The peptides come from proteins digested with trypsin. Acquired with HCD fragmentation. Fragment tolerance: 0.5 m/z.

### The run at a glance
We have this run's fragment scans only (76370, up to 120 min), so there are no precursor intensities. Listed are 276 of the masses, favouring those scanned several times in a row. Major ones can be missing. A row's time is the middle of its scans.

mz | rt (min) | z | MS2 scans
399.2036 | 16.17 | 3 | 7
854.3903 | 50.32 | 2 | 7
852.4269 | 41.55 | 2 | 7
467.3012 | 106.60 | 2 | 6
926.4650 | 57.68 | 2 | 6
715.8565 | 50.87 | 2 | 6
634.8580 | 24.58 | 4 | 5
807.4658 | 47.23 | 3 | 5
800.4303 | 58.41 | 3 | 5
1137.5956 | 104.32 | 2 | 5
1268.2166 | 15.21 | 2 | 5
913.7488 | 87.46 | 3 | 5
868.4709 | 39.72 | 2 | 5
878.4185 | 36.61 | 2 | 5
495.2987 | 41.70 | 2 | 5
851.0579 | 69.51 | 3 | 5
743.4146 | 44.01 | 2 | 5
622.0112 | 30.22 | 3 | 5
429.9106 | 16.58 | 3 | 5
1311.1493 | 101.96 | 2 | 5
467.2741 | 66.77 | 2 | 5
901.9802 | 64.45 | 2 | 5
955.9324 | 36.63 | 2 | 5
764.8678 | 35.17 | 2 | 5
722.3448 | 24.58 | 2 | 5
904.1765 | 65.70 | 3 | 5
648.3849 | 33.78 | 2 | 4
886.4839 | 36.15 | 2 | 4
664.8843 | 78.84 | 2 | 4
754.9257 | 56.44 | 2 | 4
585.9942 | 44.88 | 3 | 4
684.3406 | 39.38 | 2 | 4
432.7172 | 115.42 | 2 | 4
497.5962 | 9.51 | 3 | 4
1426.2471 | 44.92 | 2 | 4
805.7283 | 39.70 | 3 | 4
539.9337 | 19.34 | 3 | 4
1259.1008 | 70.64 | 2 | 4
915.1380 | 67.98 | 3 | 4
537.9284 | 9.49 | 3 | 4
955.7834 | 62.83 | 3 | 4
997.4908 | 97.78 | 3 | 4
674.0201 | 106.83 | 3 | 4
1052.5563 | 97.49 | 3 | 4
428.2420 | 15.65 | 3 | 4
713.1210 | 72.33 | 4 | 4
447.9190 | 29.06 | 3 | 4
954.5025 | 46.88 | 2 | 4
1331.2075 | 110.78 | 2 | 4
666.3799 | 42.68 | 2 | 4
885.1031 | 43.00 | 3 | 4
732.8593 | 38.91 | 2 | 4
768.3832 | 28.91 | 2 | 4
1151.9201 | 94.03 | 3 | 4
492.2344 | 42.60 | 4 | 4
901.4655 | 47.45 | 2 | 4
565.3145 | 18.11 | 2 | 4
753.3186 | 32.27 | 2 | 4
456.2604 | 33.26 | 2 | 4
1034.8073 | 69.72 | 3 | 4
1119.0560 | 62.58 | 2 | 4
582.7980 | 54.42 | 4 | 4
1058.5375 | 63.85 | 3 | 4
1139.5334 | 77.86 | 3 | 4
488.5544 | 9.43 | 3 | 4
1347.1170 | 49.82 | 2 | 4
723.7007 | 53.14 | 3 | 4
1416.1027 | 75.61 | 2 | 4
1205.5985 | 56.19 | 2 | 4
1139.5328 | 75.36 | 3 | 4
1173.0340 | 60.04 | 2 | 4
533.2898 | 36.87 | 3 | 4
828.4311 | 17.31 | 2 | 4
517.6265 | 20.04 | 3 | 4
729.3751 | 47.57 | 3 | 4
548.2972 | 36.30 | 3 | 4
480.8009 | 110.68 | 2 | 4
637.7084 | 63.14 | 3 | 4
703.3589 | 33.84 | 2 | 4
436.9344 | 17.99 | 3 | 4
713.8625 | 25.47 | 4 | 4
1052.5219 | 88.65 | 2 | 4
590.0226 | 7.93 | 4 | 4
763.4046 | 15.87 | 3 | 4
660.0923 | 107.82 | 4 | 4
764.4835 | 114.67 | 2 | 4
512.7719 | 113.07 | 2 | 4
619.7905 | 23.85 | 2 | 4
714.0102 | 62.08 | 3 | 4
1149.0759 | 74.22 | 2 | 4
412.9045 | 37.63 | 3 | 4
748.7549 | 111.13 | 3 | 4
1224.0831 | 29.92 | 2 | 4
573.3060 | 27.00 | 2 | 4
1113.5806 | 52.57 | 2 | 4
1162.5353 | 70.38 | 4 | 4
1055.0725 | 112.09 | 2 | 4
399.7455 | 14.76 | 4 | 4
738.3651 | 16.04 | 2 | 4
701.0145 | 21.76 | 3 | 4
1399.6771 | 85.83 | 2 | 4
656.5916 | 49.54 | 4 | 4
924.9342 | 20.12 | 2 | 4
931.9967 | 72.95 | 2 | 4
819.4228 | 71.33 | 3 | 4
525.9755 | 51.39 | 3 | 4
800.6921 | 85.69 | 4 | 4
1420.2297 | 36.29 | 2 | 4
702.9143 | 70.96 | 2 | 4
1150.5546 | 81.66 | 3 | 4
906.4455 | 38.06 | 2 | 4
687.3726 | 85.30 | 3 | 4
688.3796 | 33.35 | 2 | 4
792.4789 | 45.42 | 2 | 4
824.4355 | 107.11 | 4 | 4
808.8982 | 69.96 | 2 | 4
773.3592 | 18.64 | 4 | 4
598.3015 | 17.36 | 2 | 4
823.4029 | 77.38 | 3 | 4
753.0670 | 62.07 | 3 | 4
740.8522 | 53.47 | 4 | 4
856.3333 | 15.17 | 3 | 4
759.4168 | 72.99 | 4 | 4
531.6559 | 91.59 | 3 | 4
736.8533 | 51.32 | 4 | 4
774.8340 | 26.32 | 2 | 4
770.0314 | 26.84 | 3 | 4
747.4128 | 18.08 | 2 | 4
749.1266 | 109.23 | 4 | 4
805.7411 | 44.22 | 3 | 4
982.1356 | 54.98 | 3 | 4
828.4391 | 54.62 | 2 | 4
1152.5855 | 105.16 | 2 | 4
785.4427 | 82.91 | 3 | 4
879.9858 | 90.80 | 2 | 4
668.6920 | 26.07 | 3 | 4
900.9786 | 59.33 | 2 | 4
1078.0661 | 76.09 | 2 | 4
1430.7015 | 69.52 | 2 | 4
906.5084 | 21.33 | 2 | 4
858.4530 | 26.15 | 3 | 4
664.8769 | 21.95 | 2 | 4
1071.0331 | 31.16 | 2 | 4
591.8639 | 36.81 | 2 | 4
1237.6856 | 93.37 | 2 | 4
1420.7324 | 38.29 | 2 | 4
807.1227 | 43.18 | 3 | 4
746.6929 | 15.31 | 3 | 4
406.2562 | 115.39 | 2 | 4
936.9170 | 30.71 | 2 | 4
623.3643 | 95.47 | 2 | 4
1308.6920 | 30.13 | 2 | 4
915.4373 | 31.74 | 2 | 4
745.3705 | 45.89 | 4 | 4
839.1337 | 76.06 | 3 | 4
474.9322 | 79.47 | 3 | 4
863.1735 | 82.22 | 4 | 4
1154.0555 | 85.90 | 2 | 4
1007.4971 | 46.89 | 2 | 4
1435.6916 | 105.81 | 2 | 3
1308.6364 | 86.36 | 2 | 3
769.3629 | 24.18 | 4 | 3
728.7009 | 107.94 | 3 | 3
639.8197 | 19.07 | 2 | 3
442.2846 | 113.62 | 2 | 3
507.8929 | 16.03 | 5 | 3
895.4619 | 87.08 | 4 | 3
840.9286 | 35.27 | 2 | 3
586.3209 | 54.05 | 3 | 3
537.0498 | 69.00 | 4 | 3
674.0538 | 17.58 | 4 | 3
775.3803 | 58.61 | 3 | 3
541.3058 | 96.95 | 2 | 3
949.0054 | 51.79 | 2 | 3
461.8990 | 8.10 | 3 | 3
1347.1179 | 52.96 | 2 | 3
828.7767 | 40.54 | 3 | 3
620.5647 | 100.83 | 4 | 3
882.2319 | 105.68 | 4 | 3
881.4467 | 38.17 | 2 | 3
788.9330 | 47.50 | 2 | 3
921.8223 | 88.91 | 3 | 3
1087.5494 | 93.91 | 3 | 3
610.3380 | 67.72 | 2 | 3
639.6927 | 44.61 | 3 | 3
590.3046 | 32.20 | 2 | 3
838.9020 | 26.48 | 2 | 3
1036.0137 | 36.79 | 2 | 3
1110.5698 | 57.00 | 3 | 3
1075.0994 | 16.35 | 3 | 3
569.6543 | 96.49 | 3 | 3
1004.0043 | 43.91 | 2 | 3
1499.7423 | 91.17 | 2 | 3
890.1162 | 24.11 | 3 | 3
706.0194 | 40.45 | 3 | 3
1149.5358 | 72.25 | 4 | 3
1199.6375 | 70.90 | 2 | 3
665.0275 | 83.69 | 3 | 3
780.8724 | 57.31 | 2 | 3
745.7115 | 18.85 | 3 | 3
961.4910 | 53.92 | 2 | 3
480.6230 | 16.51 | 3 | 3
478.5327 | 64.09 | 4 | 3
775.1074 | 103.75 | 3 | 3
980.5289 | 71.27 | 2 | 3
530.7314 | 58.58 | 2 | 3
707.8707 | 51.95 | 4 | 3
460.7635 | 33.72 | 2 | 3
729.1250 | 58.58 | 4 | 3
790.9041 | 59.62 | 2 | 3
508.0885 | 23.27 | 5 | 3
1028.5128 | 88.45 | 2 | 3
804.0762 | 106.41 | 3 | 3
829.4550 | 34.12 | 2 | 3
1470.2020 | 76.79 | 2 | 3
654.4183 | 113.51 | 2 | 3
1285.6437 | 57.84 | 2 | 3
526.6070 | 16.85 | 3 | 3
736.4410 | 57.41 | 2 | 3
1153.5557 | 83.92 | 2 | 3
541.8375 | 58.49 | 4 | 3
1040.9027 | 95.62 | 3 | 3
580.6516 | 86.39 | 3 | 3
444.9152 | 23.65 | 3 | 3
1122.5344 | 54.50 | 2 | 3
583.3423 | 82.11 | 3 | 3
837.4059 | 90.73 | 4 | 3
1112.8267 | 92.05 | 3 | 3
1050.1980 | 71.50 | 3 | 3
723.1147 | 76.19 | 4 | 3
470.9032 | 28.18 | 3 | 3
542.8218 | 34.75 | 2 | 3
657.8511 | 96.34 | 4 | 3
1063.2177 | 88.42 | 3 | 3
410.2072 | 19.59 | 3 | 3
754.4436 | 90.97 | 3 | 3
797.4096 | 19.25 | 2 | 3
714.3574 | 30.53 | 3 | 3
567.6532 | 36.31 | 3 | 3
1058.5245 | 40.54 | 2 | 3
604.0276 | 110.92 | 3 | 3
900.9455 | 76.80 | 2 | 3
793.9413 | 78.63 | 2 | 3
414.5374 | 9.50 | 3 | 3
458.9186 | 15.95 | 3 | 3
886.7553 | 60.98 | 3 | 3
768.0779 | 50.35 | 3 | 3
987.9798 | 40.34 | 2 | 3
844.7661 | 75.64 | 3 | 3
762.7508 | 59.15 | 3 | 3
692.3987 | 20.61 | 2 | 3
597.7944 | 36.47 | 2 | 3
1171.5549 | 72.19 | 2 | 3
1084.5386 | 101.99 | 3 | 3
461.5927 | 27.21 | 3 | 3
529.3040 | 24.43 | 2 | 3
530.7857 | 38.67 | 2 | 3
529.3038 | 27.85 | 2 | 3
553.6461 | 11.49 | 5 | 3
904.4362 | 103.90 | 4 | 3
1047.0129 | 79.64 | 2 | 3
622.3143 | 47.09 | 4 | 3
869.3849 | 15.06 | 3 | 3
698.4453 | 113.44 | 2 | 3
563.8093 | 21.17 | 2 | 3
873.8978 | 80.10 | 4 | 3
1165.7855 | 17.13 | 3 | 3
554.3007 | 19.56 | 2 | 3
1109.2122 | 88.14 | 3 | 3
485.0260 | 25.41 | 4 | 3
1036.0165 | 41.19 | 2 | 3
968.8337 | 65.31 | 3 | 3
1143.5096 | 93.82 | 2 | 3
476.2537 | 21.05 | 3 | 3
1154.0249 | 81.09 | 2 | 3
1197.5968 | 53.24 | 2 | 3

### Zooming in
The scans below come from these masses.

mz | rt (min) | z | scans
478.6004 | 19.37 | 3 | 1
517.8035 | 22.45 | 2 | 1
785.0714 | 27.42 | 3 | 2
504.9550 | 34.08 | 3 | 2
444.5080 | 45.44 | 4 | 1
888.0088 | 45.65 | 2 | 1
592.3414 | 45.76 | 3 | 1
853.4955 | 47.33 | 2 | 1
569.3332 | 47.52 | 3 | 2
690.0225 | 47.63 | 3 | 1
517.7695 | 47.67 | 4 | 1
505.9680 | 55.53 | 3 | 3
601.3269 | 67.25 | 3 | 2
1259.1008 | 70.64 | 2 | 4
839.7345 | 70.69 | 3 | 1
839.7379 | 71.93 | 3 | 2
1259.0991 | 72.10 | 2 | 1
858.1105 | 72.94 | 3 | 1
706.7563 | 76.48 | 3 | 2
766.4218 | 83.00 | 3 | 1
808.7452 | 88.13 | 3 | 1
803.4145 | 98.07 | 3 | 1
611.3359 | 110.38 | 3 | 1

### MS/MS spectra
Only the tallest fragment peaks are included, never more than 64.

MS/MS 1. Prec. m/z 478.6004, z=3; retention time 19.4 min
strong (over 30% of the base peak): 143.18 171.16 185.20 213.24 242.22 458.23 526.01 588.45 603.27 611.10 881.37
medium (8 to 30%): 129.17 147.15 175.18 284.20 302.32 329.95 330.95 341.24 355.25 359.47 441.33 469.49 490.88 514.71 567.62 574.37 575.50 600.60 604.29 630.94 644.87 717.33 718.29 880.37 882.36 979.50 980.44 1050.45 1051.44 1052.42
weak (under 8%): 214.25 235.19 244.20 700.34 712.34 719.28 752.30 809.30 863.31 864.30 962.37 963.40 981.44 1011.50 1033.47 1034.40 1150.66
Putative peptide: VLAVAVYN(+0.98)HYKR, 95%
Annotated peaks:
- 175.18: y(1)+
- 185.20: a(2)+
- 213.24: b(2)+
- 284.20: b(3)+
- 302.32: y(4)++
- 355.25: a(4)+
- 441.33: y(6)++
- 490.88: y(7)++
- 526.01: y(8)++
- 603.27: y(4)+
- 604.29: y(4)+ isotope
- 611.10: y(10)++
- 700.34: y(5)-H2O+
- 718.29: y(5)+
- 719.28: y(5)+ isotope
- 881.37: y(6)+
- 882.36: y(6)+ isotope
- 980.44: y(7)+
- 981.44: y(7)+ isotope
- 1051.44: y(8)+
- 1052.42: y(8)+ isotope
- 1150.66: y(9)+

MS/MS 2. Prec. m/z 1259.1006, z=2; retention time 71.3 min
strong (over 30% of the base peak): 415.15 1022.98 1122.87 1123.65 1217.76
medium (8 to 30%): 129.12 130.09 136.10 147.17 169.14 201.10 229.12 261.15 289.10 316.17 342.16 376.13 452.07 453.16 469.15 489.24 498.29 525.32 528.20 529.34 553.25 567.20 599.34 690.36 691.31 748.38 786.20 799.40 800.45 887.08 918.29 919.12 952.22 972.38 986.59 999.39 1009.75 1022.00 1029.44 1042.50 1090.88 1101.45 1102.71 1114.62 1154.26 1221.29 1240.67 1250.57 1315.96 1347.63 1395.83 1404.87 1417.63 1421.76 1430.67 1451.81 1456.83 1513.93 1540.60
Putative peptide: SDIVIAVTYNRDGSYDMQIDNK, 98%
Annotated peaks:
- 129.12: y(1)-H2O+
- 136.10: Imm-Y
- 147.17: y(1)+
- 261.15: y(2)+
- 316.17: b(3)+
- 376.13: y(3)+
- 415.15: b(4)+
- 489.24: y(4)+
- 528.20: b(5)+
- 599.34: b(6)+
- 748.38: y(6)+
- 799.40: b(8)+
- 800.45: b(8)+ isotope
- 1101.45: y(19)++
- 1347.63: b(12)+
- 1404.87: b(13)+

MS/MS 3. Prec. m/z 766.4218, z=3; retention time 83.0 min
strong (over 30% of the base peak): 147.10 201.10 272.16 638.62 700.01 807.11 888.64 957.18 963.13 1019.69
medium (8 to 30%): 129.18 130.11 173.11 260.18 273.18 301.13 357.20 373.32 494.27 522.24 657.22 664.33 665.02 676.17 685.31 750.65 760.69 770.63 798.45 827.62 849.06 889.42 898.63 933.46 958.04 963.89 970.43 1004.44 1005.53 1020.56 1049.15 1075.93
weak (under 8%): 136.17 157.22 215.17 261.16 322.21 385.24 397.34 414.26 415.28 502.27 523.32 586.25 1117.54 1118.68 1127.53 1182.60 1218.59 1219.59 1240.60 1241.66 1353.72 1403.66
Putative peptide: AEAIHYIGDLVQRTEVELLK, 99%
Annotated peaks:
- 129.18: y(1)-H2O+
- 136.17: Imm-Y
- 147.10: y(1)+
- 173.11: a(2)+
- 201.10: b(2)+
- 260.18: y(2)+
- 272.16: b(3)+
- 301.13: y(5)++
- 357.20: a(4)+
- 373.32: y(3)+
- 385.24: b(4)+
- 494.27: a(5)+ or y(8)++
- 502.27: y(4)+
- 522.24: b(5)+
- 523.32: b(5)+ isotope
- 638.62: y(16)+++
- 664.33: y(11)++
- 676.17: y(17)+++
- 685.31: b(6)+
- 700.01: y(18)+++
- 750.65: y(13)++
- 760.69: prec-H2O+++
- 798.45: b(7)+
- 807.11: y(14)++
- 849.06: b(15)++
- 888.64: y(15)++
- 898.63: b(16)++
- 957.18: y(16)++
- 963.13: b(17)++
- 970.43: b(9)+
- 1019.69: b(18)++
- 1049.15: y(18)++
- 1075.93: b(19)++
- 1182.60: b(11)+

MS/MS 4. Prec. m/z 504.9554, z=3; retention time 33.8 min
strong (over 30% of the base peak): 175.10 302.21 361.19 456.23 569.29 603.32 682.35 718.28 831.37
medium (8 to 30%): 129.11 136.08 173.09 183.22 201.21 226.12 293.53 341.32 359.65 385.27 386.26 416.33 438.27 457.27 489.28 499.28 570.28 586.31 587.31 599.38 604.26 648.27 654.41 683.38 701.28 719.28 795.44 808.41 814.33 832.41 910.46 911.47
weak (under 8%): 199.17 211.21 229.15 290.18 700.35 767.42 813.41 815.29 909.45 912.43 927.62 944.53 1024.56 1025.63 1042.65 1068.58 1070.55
Putative peptide: RLADLLLDNKADR, 99%
Annotated peaks:
- 129.11: a(1)+
- 136.08: b(2)++
- 175.10: y(1)+
- 290.18: y(2)+
- 302.21: y(5)++
- 341.32: b(3)+
- 359.65: y(6)++
- 361.19: y(3)+
- 416.33: y(7)++
- 438.27: b(4)-H2O+
- 456.23: b(4)+
- 457.27: b(4)+ isotope
- 489.28: y(4)+
- 499.28: prec-H2O+++
- 569.29: b(5)+
- 570.28: b(5)+ isotope
- 586.31: y(5)-NH3+
- 603.32: y(5)+
- 604.26: y(5)+ isotope
- 682.35: b(6)+
- 683.38: b(6)+ isotope
- 700.35: y(6)-H2O+
- 701.28: y(6)-NH3+
- 718.28: y(6)+
- 719.28: y(6)+ isotope
- 795.44: b(7)+
- 813.41: y(7)-H2O+
- 814.33: y(7)-NH3+
- 815.29: y(7)-NH3+ isotope
- 831.37: y(7)+
- 832.41: y(7)+ isotope
- 910.46: b(8)+
- 911.47: b(8)+ isotope
- 944.53: y(8)+
- 1024.56: b(9)+
- 1025.63: b(9)+ isotope

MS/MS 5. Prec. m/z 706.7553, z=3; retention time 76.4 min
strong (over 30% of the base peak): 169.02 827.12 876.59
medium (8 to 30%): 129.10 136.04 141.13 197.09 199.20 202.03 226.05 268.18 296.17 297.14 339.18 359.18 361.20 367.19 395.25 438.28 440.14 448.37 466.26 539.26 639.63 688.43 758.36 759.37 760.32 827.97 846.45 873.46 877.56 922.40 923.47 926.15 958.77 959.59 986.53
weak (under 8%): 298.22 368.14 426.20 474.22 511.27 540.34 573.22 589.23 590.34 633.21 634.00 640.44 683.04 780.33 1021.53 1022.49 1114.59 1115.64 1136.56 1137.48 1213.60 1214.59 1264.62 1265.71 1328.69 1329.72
Putative peptide: APVVVPAGVDVKIN(+0.98)GQVITIK, 90% or APVVVPAGVDVKINGQ(+0.98)VITIK, 10%
Annotated peaks under the best match:
- 129.10: y(1)-H2O+
- 141.13: a(2)+
- 169.02: b(2)+
- 268.18: b(3)+
- 339.18: a(4)+
- 361.20: y(3)+
- 367.19: b(4)+
- 368.14: b(4)+ isotope
- 438.28: a(5)+
- 466.26: b(5)+
- 474.22: y(4)+
- 573.22: y(5)+
- 683.04: y(20)+++
- 758.36: y(7)+
- 827.12: y(16)++
- 873.46: y(8)+
- 876.59: y(17)++
- 926.15: y(18)++
- 1213.60: y(11)+
- 1214.59: y(11)+ isotope
- 1328.69: y(12)+
- 1329.72: y(12)+ isotope

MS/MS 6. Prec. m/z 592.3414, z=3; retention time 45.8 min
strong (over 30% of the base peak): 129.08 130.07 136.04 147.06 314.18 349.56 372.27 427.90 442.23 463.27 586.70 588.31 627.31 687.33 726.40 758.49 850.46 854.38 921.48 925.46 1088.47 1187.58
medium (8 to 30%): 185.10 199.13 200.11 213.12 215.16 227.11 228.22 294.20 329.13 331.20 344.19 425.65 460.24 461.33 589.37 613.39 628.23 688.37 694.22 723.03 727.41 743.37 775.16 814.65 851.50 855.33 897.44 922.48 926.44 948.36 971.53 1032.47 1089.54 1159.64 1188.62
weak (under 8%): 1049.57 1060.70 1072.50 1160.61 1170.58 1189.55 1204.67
Putative peptide: ILREDVQAYVKEAIK, 99%
Annotated peaks:
- 129.08: y(1)-H2O+
- 136.04: Imm-Y
- 147.06: y(1)+
- 199.13: a(2)+
- 227.11: b(2)+
- 314.18: b(5)++ or y(3)-NH3+
- 331.20: y(3)+
- 344.19: y(6)++
- 425.65: y(7)++
- 427.90: b(7)++
- 442.23: y(4)-H2O+
- 460.24: y(4)+
- 461.33: y(8)++
- 463.27: b(8)++
- 588.31: y(5)+
- 589.37: y(5)+ isotope
- 627.31: b(5)+
- 628.23: b(5)+ isotope
- 687.33: y(6)+
- 688.37: y(6)+ isotope
- 723.03: b(12)++
- 726.40: b(6)+
- 727.41: b(6)+ isotope
- 758.49: b(13)++
- 775.16: y(13)++
- 850.46: y(7)+
- 851.50: y(7)+ isotope
- 854.38: b(7)+
- 855.33: b(7)+ isotope
- 921.48: y(8)+
- 922.48: y(8)+ isotope
- 925.46: b(8)+
- 926.44: b(8)+ isotope
- 1032.47: y(9)-NH3+
- 1049.57: y(9)+
- 1088.47: b(9)+
- 1089.54: b(9)+ isotope
- 1170.58: b(10)-NH3+
- 1187.58: b(10)+
- 1188.62: b(10)+ isotope

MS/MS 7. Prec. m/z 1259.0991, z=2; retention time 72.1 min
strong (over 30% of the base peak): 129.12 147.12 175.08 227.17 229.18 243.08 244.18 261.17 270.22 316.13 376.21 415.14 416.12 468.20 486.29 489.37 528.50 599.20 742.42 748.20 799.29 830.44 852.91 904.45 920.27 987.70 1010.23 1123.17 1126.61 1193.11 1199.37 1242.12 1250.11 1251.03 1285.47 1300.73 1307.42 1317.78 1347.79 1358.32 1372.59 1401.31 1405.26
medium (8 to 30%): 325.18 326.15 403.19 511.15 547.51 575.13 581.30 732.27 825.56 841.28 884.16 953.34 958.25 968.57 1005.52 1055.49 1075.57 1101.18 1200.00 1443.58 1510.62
Same precursor as scan 2. The peaks in common include that scan's b(6)+, b(8)+, b(12)+, y(1)+, y(2)+, y(3)+, y(4)+ and y(6)+.
Putative peptide: SDIVIAVTYNRDGSYDMQIDNK, 99%
Annotated peaks:
- 129.12: y(1)-H2O+
- 147.12: y(1)+
- 175.08: a(2)+
- 243.08: y(2)-H2O+
- 261.17: y(2)+
- 316.13: b(3)+
- 376.21: y(3)+
- 415.14: b(4)+
- 489.37: y(4)+
- 528.50: b(5)+
- 581.30: b(6)-H2O+
- 599.20: b(6)+
- 748.20: y(6)+
- 799.29: b(8)+
- 1250.11: prec-H2O++
- 1285.47: y(11)+
- 1347.79: b(12)+

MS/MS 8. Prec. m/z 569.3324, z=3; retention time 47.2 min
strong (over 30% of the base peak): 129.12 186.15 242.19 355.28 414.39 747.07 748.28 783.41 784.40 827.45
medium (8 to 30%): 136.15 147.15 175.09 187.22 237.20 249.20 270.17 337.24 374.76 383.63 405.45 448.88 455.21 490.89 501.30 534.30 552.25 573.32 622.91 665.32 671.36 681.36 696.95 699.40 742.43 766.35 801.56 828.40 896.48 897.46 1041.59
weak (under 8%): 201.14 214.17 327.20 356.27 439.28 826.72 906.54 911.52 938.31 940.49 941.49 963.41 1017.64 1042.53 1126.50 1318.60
Putative peptide: HVDSLITIPNDKLLK, 99%
Annotated peaks:
- 129.12: y(1)-H2O+
- 147.15: y(1)+
- 237.20: b(2)+
- 242.19: y(2)-H2O+
- 355.28: y(3)-H2O+
- 374.76: b(7)-H2O++
- 383.63: b(7)++
- 405.45: y(7)-H2O++
- 414.39: y(7)++
- 439.28: b(4)+
- 490.89: y(13)+++
- 501.30: y(4)+
- 534.30: b(5)-H2O+
- 552.25: b(5)+
- 665.32: b(6)+
- 766.35: b(7)+
- 827.45: y(7)+
- 828.40: y(7)+ isotope
- 940.49: y(8)+
- 941.49: y(8)+ isotope
- 1041.59: y(9)+
- 1042.53: y(9)+ isotope

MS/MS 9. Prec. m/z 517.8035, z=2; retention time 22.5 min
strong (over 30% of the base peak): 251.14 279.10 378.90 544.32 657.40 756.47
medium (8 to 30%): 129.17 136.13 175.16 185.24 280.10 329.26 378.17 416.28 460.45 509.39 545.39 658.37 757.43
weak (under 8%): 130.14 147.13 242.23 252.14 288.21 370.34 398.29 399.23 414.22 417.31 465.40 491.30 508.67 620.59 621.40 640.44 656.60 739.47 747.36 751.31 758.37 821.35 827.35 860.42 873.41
Putative peptide: DYVLKQIR, 99%
Annotated peaks:
- 136.13: Imm-Y
- 175.16: y(1)+
- 251.14: a(2)+
- 279.10: b(2)+
- 288.21: y(2)+
- 329.26: y(5)++
- 378.17: b(3)+
- 378.90: y(6)++
- 398.29: y(3)-H2O+
- 416.28: y(3)+
- 417.31: y(3)+ isotope
- 460.45: y(7)++
- 491.30: b(4)+
- 544.32: y(4)+
- 545.39: y(4)+ isotope
- 640.44: y(5)-NH3+
- 657.40: y(5)+
- 658.37: y(5)+ isotope
- 739.47: y(6)-NH3+
- 747.36: b(6)+
- 756.47: y(6)+
- 757.43: y(6)+ isotope
- 860.42: b(7)+

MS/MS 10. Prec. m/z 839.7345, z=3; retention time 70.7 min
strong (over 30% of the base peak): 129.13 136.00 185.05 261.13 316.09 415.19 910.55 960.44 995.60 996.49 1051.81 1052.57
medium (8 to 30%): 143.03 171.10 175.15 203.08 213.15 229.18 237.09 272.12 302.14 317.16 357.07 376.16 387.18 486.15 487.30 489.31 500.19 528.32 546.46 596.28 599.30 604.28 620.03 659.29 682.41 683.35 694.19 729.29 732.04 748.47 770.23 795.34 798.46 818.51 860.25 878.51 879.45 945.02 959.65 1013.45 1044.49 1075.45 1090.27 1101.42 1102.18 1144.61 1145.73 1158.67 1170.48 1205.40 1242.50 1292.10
Same neutral mass as scan 7, in a different charge state. Recurring here: scan 7's b(3)+, b(4)+, b(5)+, b(6)+, y(2)+, y(3)+, y(4)+ and y(6)+.
Putative peptide: SDIVIAVTYNRDGSYDMQIDNK, 99%
Annotated peaks:
- 129.13: y(1)-H2O+
- 136.00: Imm-Y
- 175.15: a(2)+
- 185.05: b(2)-H2O+
- 203.08: b(2)+
- 261.13: y(2)+
- 316.09: b(3)+
- 376.16: y(3)+
- 387.18: a(4)+
- 415.19: b(4)+
- 489.31: y(4)+
- 528.32: b(5)+
- 599.30: b(6)+
- 748.47: y(6)+
- 910.55: y(15)++
- 995.60: y(17)++
- 1051.81: y(18)++
- 1101.42: y(19)++
- 1170.48: y(10)+

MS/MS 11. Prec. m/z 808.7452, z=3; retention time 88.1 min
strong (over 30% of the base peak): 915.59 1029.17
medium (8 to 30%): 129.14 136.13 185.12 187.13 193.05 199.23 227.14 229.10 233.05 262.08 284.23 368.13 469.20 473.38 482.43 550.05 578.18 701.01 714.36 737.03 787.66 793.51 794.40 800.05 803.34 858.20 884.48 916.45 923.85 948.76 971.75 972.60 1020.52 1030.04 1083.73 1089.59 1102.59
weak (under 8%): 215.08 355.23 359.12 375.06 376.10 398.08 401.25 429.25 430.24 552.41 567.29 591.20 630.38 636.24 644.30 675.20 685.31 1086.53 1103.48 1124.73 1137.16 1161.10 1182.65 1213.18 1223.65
Putative peptide: GYM(+15.99)NIDELANLLDVSTQTVRR, 99%
Annotated peaks:
- 136.13: Imm-Y
- 193.05: a(2)+
- 368.13: b(3)+
- 430.24: y(3)+
- 567.29: a(5)+
- 578.18: b(5)-NH3+
- 644.30: y(11)++
- 737.03: y(13)++
- 793.51: y(14)++
- 858.20: y(15)++
- 915.59: y(16)++
- 1029.17: y(18)++
- 1102.59: y(19)++

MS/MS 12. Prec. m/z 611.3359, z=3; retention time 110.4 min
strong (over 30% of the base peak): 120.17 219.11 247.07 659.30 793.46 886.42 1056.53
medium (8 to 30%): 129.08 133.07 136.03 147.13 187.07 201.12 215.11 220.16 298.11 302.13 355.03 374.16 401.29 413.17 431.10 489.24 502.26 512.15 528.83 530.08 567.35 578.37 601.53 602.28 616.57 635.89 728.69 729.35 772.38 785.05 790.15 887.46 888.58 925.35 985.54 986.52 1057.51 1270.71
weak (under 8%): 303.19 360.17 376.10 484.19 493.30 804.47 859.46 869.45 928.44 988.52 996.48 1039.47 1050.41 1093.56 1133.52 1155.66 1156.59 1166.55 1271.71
Putative peptide: FVESVDVAVNLGIDARK, 99%
Annotated peaks:
- 120.17: Imm-F
- 129.08: y(1)-H2O+
- 147.13: y(1)+
- 219.11: a(2)+
- 247.07: b(2)+
- 374.16: y(3)+
- 376.10: b(3)+
- 484.19: y(9)-H2O++
- 489.24: y(4)+
- 493.30: y(9)++
- 528.83: y(10)++
- 578.37: y(11)++ or b(11)-H2O++
- 602.28: y(5)+
- 635.89: y(12)++
- 659.30: y(6)+
- 729.35: y(14)++
- 772.38: y(7)+
- 793.46: y(15)++
- 869.45: y(8)-NH3+
- 886.42: y(8)+
- 887.46: y(8)+ isotope
- 928.44: b(9)-H2O+
- 985.54: y(9)+
- 986.52: y(9)+ isotope
- 1039.47: y(10)-NH3+
- 1056.53: y(10)+
- 1057.51: y(10)+ isotope
- 1155.66: y(11)+
- 1156.59: y(11)+ isotope
- 1270.71: y(12)+
- 1271.71: y(12)+ isotope

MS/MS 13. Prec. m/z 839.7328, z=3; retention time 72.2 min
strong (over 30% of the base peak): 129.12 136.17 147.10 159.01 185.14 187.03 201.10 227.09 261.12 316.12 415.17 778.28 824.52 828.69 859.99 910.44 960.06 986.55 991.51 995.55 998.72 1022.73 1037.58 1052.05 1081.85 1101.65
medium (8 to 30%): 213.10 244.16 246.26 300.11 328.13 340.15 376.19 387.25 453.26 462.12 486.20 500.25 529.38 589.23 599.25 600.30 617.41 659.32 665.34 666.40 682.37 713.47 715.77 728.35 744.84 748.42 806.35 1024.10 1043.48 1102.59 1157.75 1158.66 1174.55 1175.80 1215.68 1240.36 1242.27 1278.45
The same precursor as scan 10. The peaks in common include scan 10's b(4)+, y(2)+, y(3)+, y(6)+, y(15)++, y(17)++, y(18)++ and y(19)++.
Putative peptide: SDIVIAVTYNRDGSYDMQIDNK, 99%
Annotated peaks:
- 129.12: y(1)-H2O+
- 136.17: Imm-Y
- 147.10: y(1)+
- 244.16: y(2)-NH3+
- 261.12: y(2)+
- 316.12: b(3)+
- 376.19: y(3)+
- 387.25: a(4)+
- 415.17: b(4)+
- 500.25: a(5)+
- 599.25: b(6)+ or y(5)-H2O+
- 617.41: y(5)+
- 665.34: b(12)-H2O++
- 748.42: y(6)+
- 778.28: y(13)++
- 859.99: y(14)++
- 910.44: y(15)++
- 960.06: y(16)++
- 995.55: y(17)++
- 1052.05: y(18)++
- 1101.65: y(19)++
- 1215.68: y(21)++

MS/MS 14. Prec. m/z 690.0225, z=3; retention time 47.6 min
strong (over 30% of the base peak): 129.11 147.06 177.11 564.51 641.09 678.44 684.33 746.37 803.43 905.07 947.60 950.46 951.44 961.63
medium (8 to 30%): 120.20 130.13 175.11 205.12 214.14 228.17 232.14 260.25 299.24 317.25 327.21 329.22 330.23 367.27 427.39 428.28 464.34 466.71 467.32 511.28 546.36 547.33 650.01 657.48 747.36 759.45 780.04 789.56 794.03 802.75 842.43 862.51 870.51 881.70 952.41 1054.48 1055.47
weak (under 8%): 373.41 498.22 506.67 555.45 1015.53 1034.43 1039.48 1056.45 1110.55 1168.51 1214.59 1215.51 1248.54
Putative peptide: GRN(+0.98)RGLAQGTDVSFGSFGLK, 60% or GRNRGLAQ(+0.98)GTDVSFGSFGLK, 25%
Annotated peaks under the best match:
- 120.20: Imm-F
- 129.11: y(1)-H2O+
- 147.06: y(1)+
- 214.14: b(2)+
- 260.25: y(2)+
- 299.24: y(3)-H2O+
- 317.25: y(3)+
- 329.22: b(3)+
- 464.34: y(4)+
- 467.32: b(4)-H2O+
- 555.45: b(11)-H2O++
- 564.51: b(11)++
- 657.48: b(13)++
- 684.33: prec-H2O+++
- 759.45: b(15)++
- 794.03: b(16)-H2O++
- 802.75: b(16)++
- 842.43: y(8)+
- 870.51: y(17)++
- 905.07: b(18)++
- 961.63: b(19)++
- 1039.48: y(10)-NH3+
- 1110.55: b(11)-NH3+
- 1214.59: y(12)+

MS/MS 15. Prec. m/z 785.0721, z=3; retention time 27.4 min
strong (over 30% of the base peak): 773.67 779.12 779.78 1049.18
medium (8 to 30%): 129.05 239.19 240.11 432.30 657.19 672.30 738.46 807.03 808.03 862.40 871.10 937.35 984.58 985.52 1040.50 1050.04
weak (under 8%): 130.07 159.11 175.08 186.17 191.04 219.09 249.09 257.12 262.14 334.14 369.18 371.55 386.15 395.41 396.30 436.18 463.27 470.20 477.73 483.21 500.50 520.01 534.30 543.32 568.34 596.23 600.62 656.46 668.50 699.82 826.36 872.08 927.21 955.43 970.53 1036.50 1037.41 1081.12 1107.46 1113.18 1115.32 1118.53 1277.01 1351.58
Putative peptide: QKENIQHFQAEEEANLLRR, 99%
Annotated peaks:
- 129.05: b(2)++
- 175.08: y(1)+
- 239.19: b(2)-H2O+
- 257.12: b(2)+
- 369.18: b(3)-NH3+
- 386.15: b(3)+
- 483.21: b(4)-NH3+
- 596.23: b(5)-NH3+
- 738.46: y(12)++
- 779.12: prec-H2O+++
- 807.03: y(13)++
- 862.40: y(14)-NH3++ or y(14)-H2O++
- 871.10: y(14)++
- 955.43: b(16)++
- 984.58: y(16)++
- 1040.50: y(17)-NH3++ or y(17)-H2O++
- 1049.18: y(17)++
- 1113.18: y(18)++

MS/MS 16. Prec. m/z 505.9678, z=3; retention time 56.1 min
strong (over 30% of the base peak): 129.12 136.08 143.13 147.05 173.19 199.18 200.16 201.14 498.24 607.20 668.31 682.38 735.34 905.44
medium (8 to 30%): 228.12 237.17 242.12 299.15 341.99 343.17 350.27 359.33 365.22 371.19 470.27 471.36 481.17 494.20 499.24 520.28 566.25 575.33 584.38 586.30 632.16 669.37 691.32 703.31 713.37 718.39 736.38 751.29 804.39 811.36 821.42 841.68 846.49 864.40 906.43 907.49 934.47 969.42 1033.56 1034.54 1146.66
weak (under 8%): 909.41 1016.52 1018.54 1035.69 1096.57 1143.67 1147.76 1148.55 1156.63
Putative peptide: KAANIIGIQIEFAK, 99%
Annotated peaks:
- 129.12: y(1)-H2O+
- 136.08: b(3)++
- 147.05: y(1)+
- 365.22: y(3)+
- 470.27: a(5)+
- 481.17: b(5)-NH3+
- 494.20: y(4)+
- 498.24: b(5)+
- 499.24: b(5)+ isotope
- 566.25: y(10)++
- 607.20: y(5)+
- 668.31: b(7)+
- 669.37: b(7)+ isotope
- 735.34: y(6)+
- 736.38: y(6)+ isotope
- 905.44: y(8)+
- 906.43: y(8)+ isotope
- 909.41: b(9)+
- 1018.54: y(9)+

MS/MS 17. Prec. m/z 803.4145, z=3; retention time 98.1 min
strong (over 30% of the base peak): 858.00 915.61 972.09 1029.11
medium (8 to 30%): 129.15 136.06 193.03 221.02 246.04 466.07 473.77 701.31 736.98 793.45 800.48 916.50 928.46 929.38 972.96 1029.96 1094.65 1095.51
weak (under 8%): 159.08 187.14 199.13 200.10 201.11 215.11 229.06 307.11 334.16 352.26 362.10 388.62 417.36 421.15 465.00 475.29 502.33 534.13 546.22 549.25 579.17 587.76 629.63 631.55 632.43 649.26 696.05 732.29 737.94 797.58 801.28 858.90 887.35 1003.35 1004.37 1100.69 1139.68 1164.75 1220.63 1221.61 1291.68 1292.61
Relative to scan 11, this peptide measures about 15.99 Da lighter. Shared peaks include scan 11's y(13)++, y(14)++, y(15)++, y(16)++ and y(18)++. Moved by the same mass, divided by the ion's charge: that scan's b(3)+ to 352.26, y(19)++ to 1094.65.
Putative peptide: GYMNIDELANLLDVSTQTVRR, 99%
Annotated peaks:
- 136.06: Imm-Y
- 193.03: a(2)+
- 221.02: b(2)+
- 334.16: b(3)-H2O+
- 352.26: b(3)+
- 466.07: b(4)+
- 473.77: y(8)++
- 579.17: b(5)+
- 587.76: y(10)++
- 701.31: y(12)++
- 736.98: y(13)++
- 793.45: y(14)++
- 797.58: prec-H2O+++
- 858.00: y(15)++
- 915.61: y(16)++
- 928.46: y(8)-H2O+
- 972.09: y(17)++
- 1029.11: y(18)++
- 1094.65: y(19)++

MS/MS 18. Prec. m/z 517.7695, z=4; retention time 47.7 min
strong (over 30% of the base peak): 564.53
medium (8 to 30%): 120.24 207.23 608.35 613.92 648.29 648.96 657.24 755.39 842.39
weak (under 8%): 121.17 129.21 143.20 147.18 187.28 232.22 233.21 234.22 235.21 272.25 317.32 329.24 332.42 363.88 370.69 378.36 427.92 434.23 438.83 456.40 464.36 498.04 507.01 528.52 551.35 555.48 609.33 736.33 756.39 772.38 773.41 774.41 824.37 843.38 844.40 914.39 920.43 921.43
Putative peptide: GRN(+0.98)RGLAQGTDVSFGSFGLK, 80% or GRNRGLAQ(+0.98)GTDVSFGSFGLK, 5%
Annotated peaks under the best match:
- 120.24: Imm-F
- 129.21: y(1)-H2O+
- 147.18: y(1)+
- 317.32: y(3)+
- 329.24: b(3)+
- 363.88: b(7)++
- 378.36: y(7)++
- 427.92: b(8)++
- 456.40: b(9)++
- 464.36: y(4)+
- 551.35: y(5)+
- 564.53: b(11)++
- 608.35: y(6)+
- 609.33: y(6)+ isotope
- 613.92: b(12)++
- 648.29: b(13)-H2O++
- 657.24: b(13)++
- 755.39: y(7)+
- 756.39: y(7)+ isotope
- 842.39: y(8)+
- 843.38: y(8)+ isotope

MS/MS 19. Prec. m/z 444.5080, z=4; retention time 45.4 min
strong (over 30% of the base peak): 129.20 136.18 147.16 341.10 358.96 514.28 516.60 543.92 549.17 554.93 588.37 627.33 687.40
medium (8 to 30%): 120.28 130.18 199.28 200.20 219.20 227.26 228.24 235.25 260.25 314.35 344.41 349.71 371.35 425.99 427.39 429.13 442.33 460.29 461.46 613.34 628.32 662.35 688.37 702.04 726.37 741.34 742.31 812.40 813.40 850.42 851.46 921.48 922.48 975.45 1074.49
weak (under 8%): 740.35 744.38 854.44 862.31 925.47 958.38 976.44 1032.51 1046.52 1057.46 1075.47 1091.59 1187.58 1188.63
Same neutral mass as scan 6, in a different charge state and at about the same time. Shared peaks include scan 6's y(4)+, y(5)+, y(6)+, y(6)++, y(7)+, y(7)++, y(8)+ and y(8)++.
Putative peptide: ILREDVQAYVKEAIK, 99%
Annotated peaks:
- 136.18: Imm-Y
- 147.16: y(1)+
- 227.26: b(2)+
- 260.25: y(2)+
- 314.35: b(5)++
- 344.41: y(6)++
- 425.99: y(7)++
- 442.33: y(4)-H2O+
- 460.29: y(4)+
- 461.46: y(8)++
- 543.92: b(14)+++
- 554.93: y(14)+++
- 588.37: y(5)+
- 627.33: b(5)+
- 628.32: b(5)+ isotope
- 687.40: y(6)+
- 688.37: y(6)+ isotope
- 726.37: b(6)+
- 850.42: y(7)+
- 851.46: y(7)+ isotope
- 854.44: b(7)+
- 921.48: y(8)+
- 922.48: y(8)+ isotope
- 925.47: b(8)+
- 1032.51: y(9)-NH3+
- 1187.58: b(10)+

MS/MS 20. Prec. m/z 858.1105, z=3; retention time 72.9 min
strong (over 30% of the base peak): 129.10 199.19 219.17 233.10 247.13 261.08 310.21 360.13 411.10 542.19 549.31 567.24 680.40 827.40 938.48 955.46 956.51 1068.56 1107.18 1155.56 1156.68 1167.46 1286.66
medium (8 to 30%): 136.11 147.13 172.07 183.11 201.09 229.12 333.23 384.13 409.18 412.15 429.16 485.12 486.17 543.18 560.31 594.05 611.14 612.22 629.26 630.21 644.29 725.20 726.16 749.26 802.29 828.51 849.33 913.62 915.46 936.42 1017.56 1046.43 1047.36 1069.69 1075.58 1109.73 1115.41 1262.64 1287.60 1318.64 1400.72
Putative peptide: M(+15.99)LVSSNVTMQFGSKPLFENISVK, 90%
Annotated peaks:
- 129.10: y(1)-H2O+
- 147.13: y(1)+
- 229.12: y(2)-NH3+
- 233.10: a(2)+
- 261.08: b(2)+
- 333.23: y(3)+
- 360.13: b(3)+
- 429.16: b(4)-H2O+ or y(4)-NH3+
- 560.31: y(5)+
- 680.40: y(18)+++
- 913.62: y(16)++
- 1046.43: y(9)+
- 1047.36: y(9)+ isotope
- 1107.18: y(20)++
- 1318.64: y(12)+

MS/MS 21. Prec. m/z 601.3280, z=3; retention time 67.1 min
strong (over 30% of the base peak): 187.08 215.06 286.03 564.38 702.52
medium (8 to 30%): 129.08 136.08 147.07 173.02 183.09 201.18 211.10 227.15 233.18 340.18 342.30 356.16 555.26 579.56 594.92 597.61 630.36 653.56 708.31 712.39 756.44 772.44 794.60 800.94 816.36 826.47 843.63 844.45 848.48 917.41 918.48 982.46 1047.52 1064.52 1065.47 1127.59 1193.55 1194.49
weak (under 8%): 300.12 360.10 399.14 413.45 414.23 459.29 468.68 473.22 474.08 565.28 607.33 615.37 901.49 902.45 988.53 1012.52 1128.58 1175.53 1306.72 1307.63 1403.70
Putative peptide: DVALPLEFTDAAANKVK, 99%
Annotated peaks:
- 129.08: y(1)-H2O+
- 147.07: y(1)+
- 187.08: a(2)+
- 215.06: b(2)+
- 286.03: b(3)+
- 399.14: b(4)+
- 459.29: y(9)++
- 468.68: y(13)+++
- 597.61: y(11)++
- 630.36: y(6)+
- 702.52: y(13)++
- 794.60: y(15)++
- 816.36: y(8)+
- 917.41: y(9)+
- 918.48: y(9)+ isotope
- 1047.52: y(10)-NH3+
- 1064.52: y(10)+
- 1065.47: y(10)+ isotope
- 1175.53: y(11)-H2O+
- 1193.55: y(11)+
- 1194.49: y(11)+ isotope
- 1306.72: y(12)+
- 1307.63: y(12)+ isotope
- 1403.70: y(13)+

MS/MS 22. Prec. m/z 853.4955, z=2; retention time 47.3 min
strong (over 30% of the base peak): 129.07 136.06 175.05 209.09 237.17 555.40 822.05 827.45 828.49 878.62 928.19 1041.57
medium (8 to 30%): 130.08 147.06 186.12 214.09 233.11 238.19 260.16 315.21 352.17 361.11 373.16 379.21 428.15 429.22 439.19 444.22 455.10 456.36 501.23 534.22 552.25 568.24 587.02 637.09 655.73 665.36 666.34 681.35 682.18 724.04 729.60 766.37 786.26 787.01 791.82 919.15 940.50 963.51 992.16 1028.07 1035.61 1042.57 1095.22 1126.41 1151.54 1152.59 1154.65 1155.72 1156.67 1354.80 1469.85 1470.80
Same neutral mass as scan 8, at another charge and at about the same time. Shared peaks include that scan's b(5)+, b(6)+, b(7)+, y(1)+, y(4)+, y(7)+, y(8)+ and y(9)+.
Putative peptide: HVDSLITIPNDKLLK, 99%
Annotated peaks:
- 129.07: y(1)-H2O+
- 147.06: y(1)+
- 209.09: a(2)+
- 237.17: b(2)+
- 260.16: y(2)+
- 352.17: b(3)+
- 373.16: y(3)+
- 439.19: b(4)+
- 501.23: y(4)+
- 534.22: b(5)-H2O+
- 552.25: b(5)+
- 665.36: b(6)+
- 724.04: b(13)++
- 766.37: b(7)+
- 827.45: y(7)+
- 828.49: y(7)+ isotope
- 940.50: y(8)+
- 1041.57: y(9)+
- 1042.57: y(9)+ isotope
- 1154.65: y(10)+
- 1354.80: y(12)+
- 1469.85: y(13)+
- 1470.80: y(13)+ isotope

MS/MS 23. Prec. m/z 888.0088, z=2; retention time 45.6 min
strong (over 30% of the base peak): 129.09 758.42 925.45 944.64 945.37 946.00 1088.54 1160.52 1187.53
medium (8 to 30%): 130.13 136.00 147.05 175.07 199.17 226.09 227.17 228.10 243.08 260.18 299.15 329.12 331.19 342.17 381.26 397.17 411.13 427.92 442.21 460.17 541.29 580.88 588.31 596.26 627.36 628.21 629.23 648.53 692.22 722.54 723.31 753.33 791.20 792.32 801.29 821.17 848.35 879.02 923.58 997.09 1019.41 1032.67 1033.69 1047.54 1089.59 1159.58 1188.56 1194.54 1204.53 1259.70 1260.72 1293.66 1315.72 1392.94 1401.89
Same neutral mass as scan 19, in a different charge state and at about the same time. Recurring here: scan 19's b(2)+, b(5)+, b(8)+, b(10)+, y(1)+, y(2)+, y(4)+ and y(5)+.
Putative peptide: ILREDVQAYVKEAIK, 99%
Annotated peaks:
- 129.09: y(1)-H2O+
- 136.00: Imm-Y
- 147.05: y(1)+
- 199.17: a(2)+
- 227.17: b(2)+
- 243.08: y(2)-NH3+
- 260.18: y(2)+
- 331.19: y(3)+
- 442.21: y(4)-H2O+
- 460.17: y(4)+
- 588.31: y(5)+
- 627.36: b(5)+
- 758.42: b(13)++
- 879.02: prec-H2O++
- 925.45: b(8)+
- 1088.54: b(9)+
- 1089.59: b(9)+ isotope
- 1159.58: a(10)+
- 1187.53: b(10)+
- 1188.56: b(10)+ isotope
- 1315.72: b(11)+

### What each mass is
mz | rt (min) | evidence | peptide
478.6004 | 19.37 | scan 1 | VLAVAVYN(+0.98)HYKR
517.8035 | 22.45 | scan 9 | DYVLKQIR
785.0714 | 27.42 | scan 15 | QKENIQHFQAEEEANLLRR
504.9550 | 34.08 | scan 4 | RLADLLLDNKADR
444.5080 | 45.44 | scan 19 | ILREDVQAYVKEAIK
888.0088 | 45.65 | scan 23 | ILREDVQAYVKEAIK
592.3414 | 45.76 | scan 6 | ILREDVQAYVKEAIK
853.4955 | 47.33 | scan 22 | HVDSLITIPNDKLLK
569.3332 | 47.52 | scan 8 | HVDSLITIPNDKLLK
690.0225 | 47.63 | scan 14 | GRN(+0.98)RGLAQGTDVSFGSFGLK (site uncertain)
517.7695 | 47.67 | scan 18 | GRN(+0.98)RGLAQGTDVSFGSFGLK (site uncertain)
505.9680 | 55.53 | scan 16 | KAANIIGIQIEFAK
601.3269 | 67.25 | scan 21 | DVALPLEFTDAAANKVK
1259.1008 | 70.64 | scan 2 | SDIVIAVTYNRDGSYDMQIDNK
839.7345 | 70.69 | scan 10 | SDIVIAVTYNRDGSYDMQIDNK
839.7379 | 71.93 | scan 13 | SDIVIAVTYNRDGSYDMQIDNK
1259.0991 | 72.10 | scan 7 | SDIVIAVTYNRDGSYDMQIDNK
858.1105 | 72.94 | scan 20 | M(+15.99)LVSSNVTMQFGSKPLFENISVK
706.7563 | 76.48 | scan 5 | APVVVPAGVDVKIN(+0.98)GQVITIK (site uncertain)
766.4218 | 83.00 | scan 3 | AEAIHYIGDLVQRTEVELLK
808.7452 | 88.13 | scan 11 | GYM(+15.99)NIDELANLLDVSTQTVRR
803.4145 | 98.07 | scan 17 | GYMNIDELANLLDVSTQTVRR
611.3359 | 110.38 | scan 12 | FVESVDVAVNLGIDARK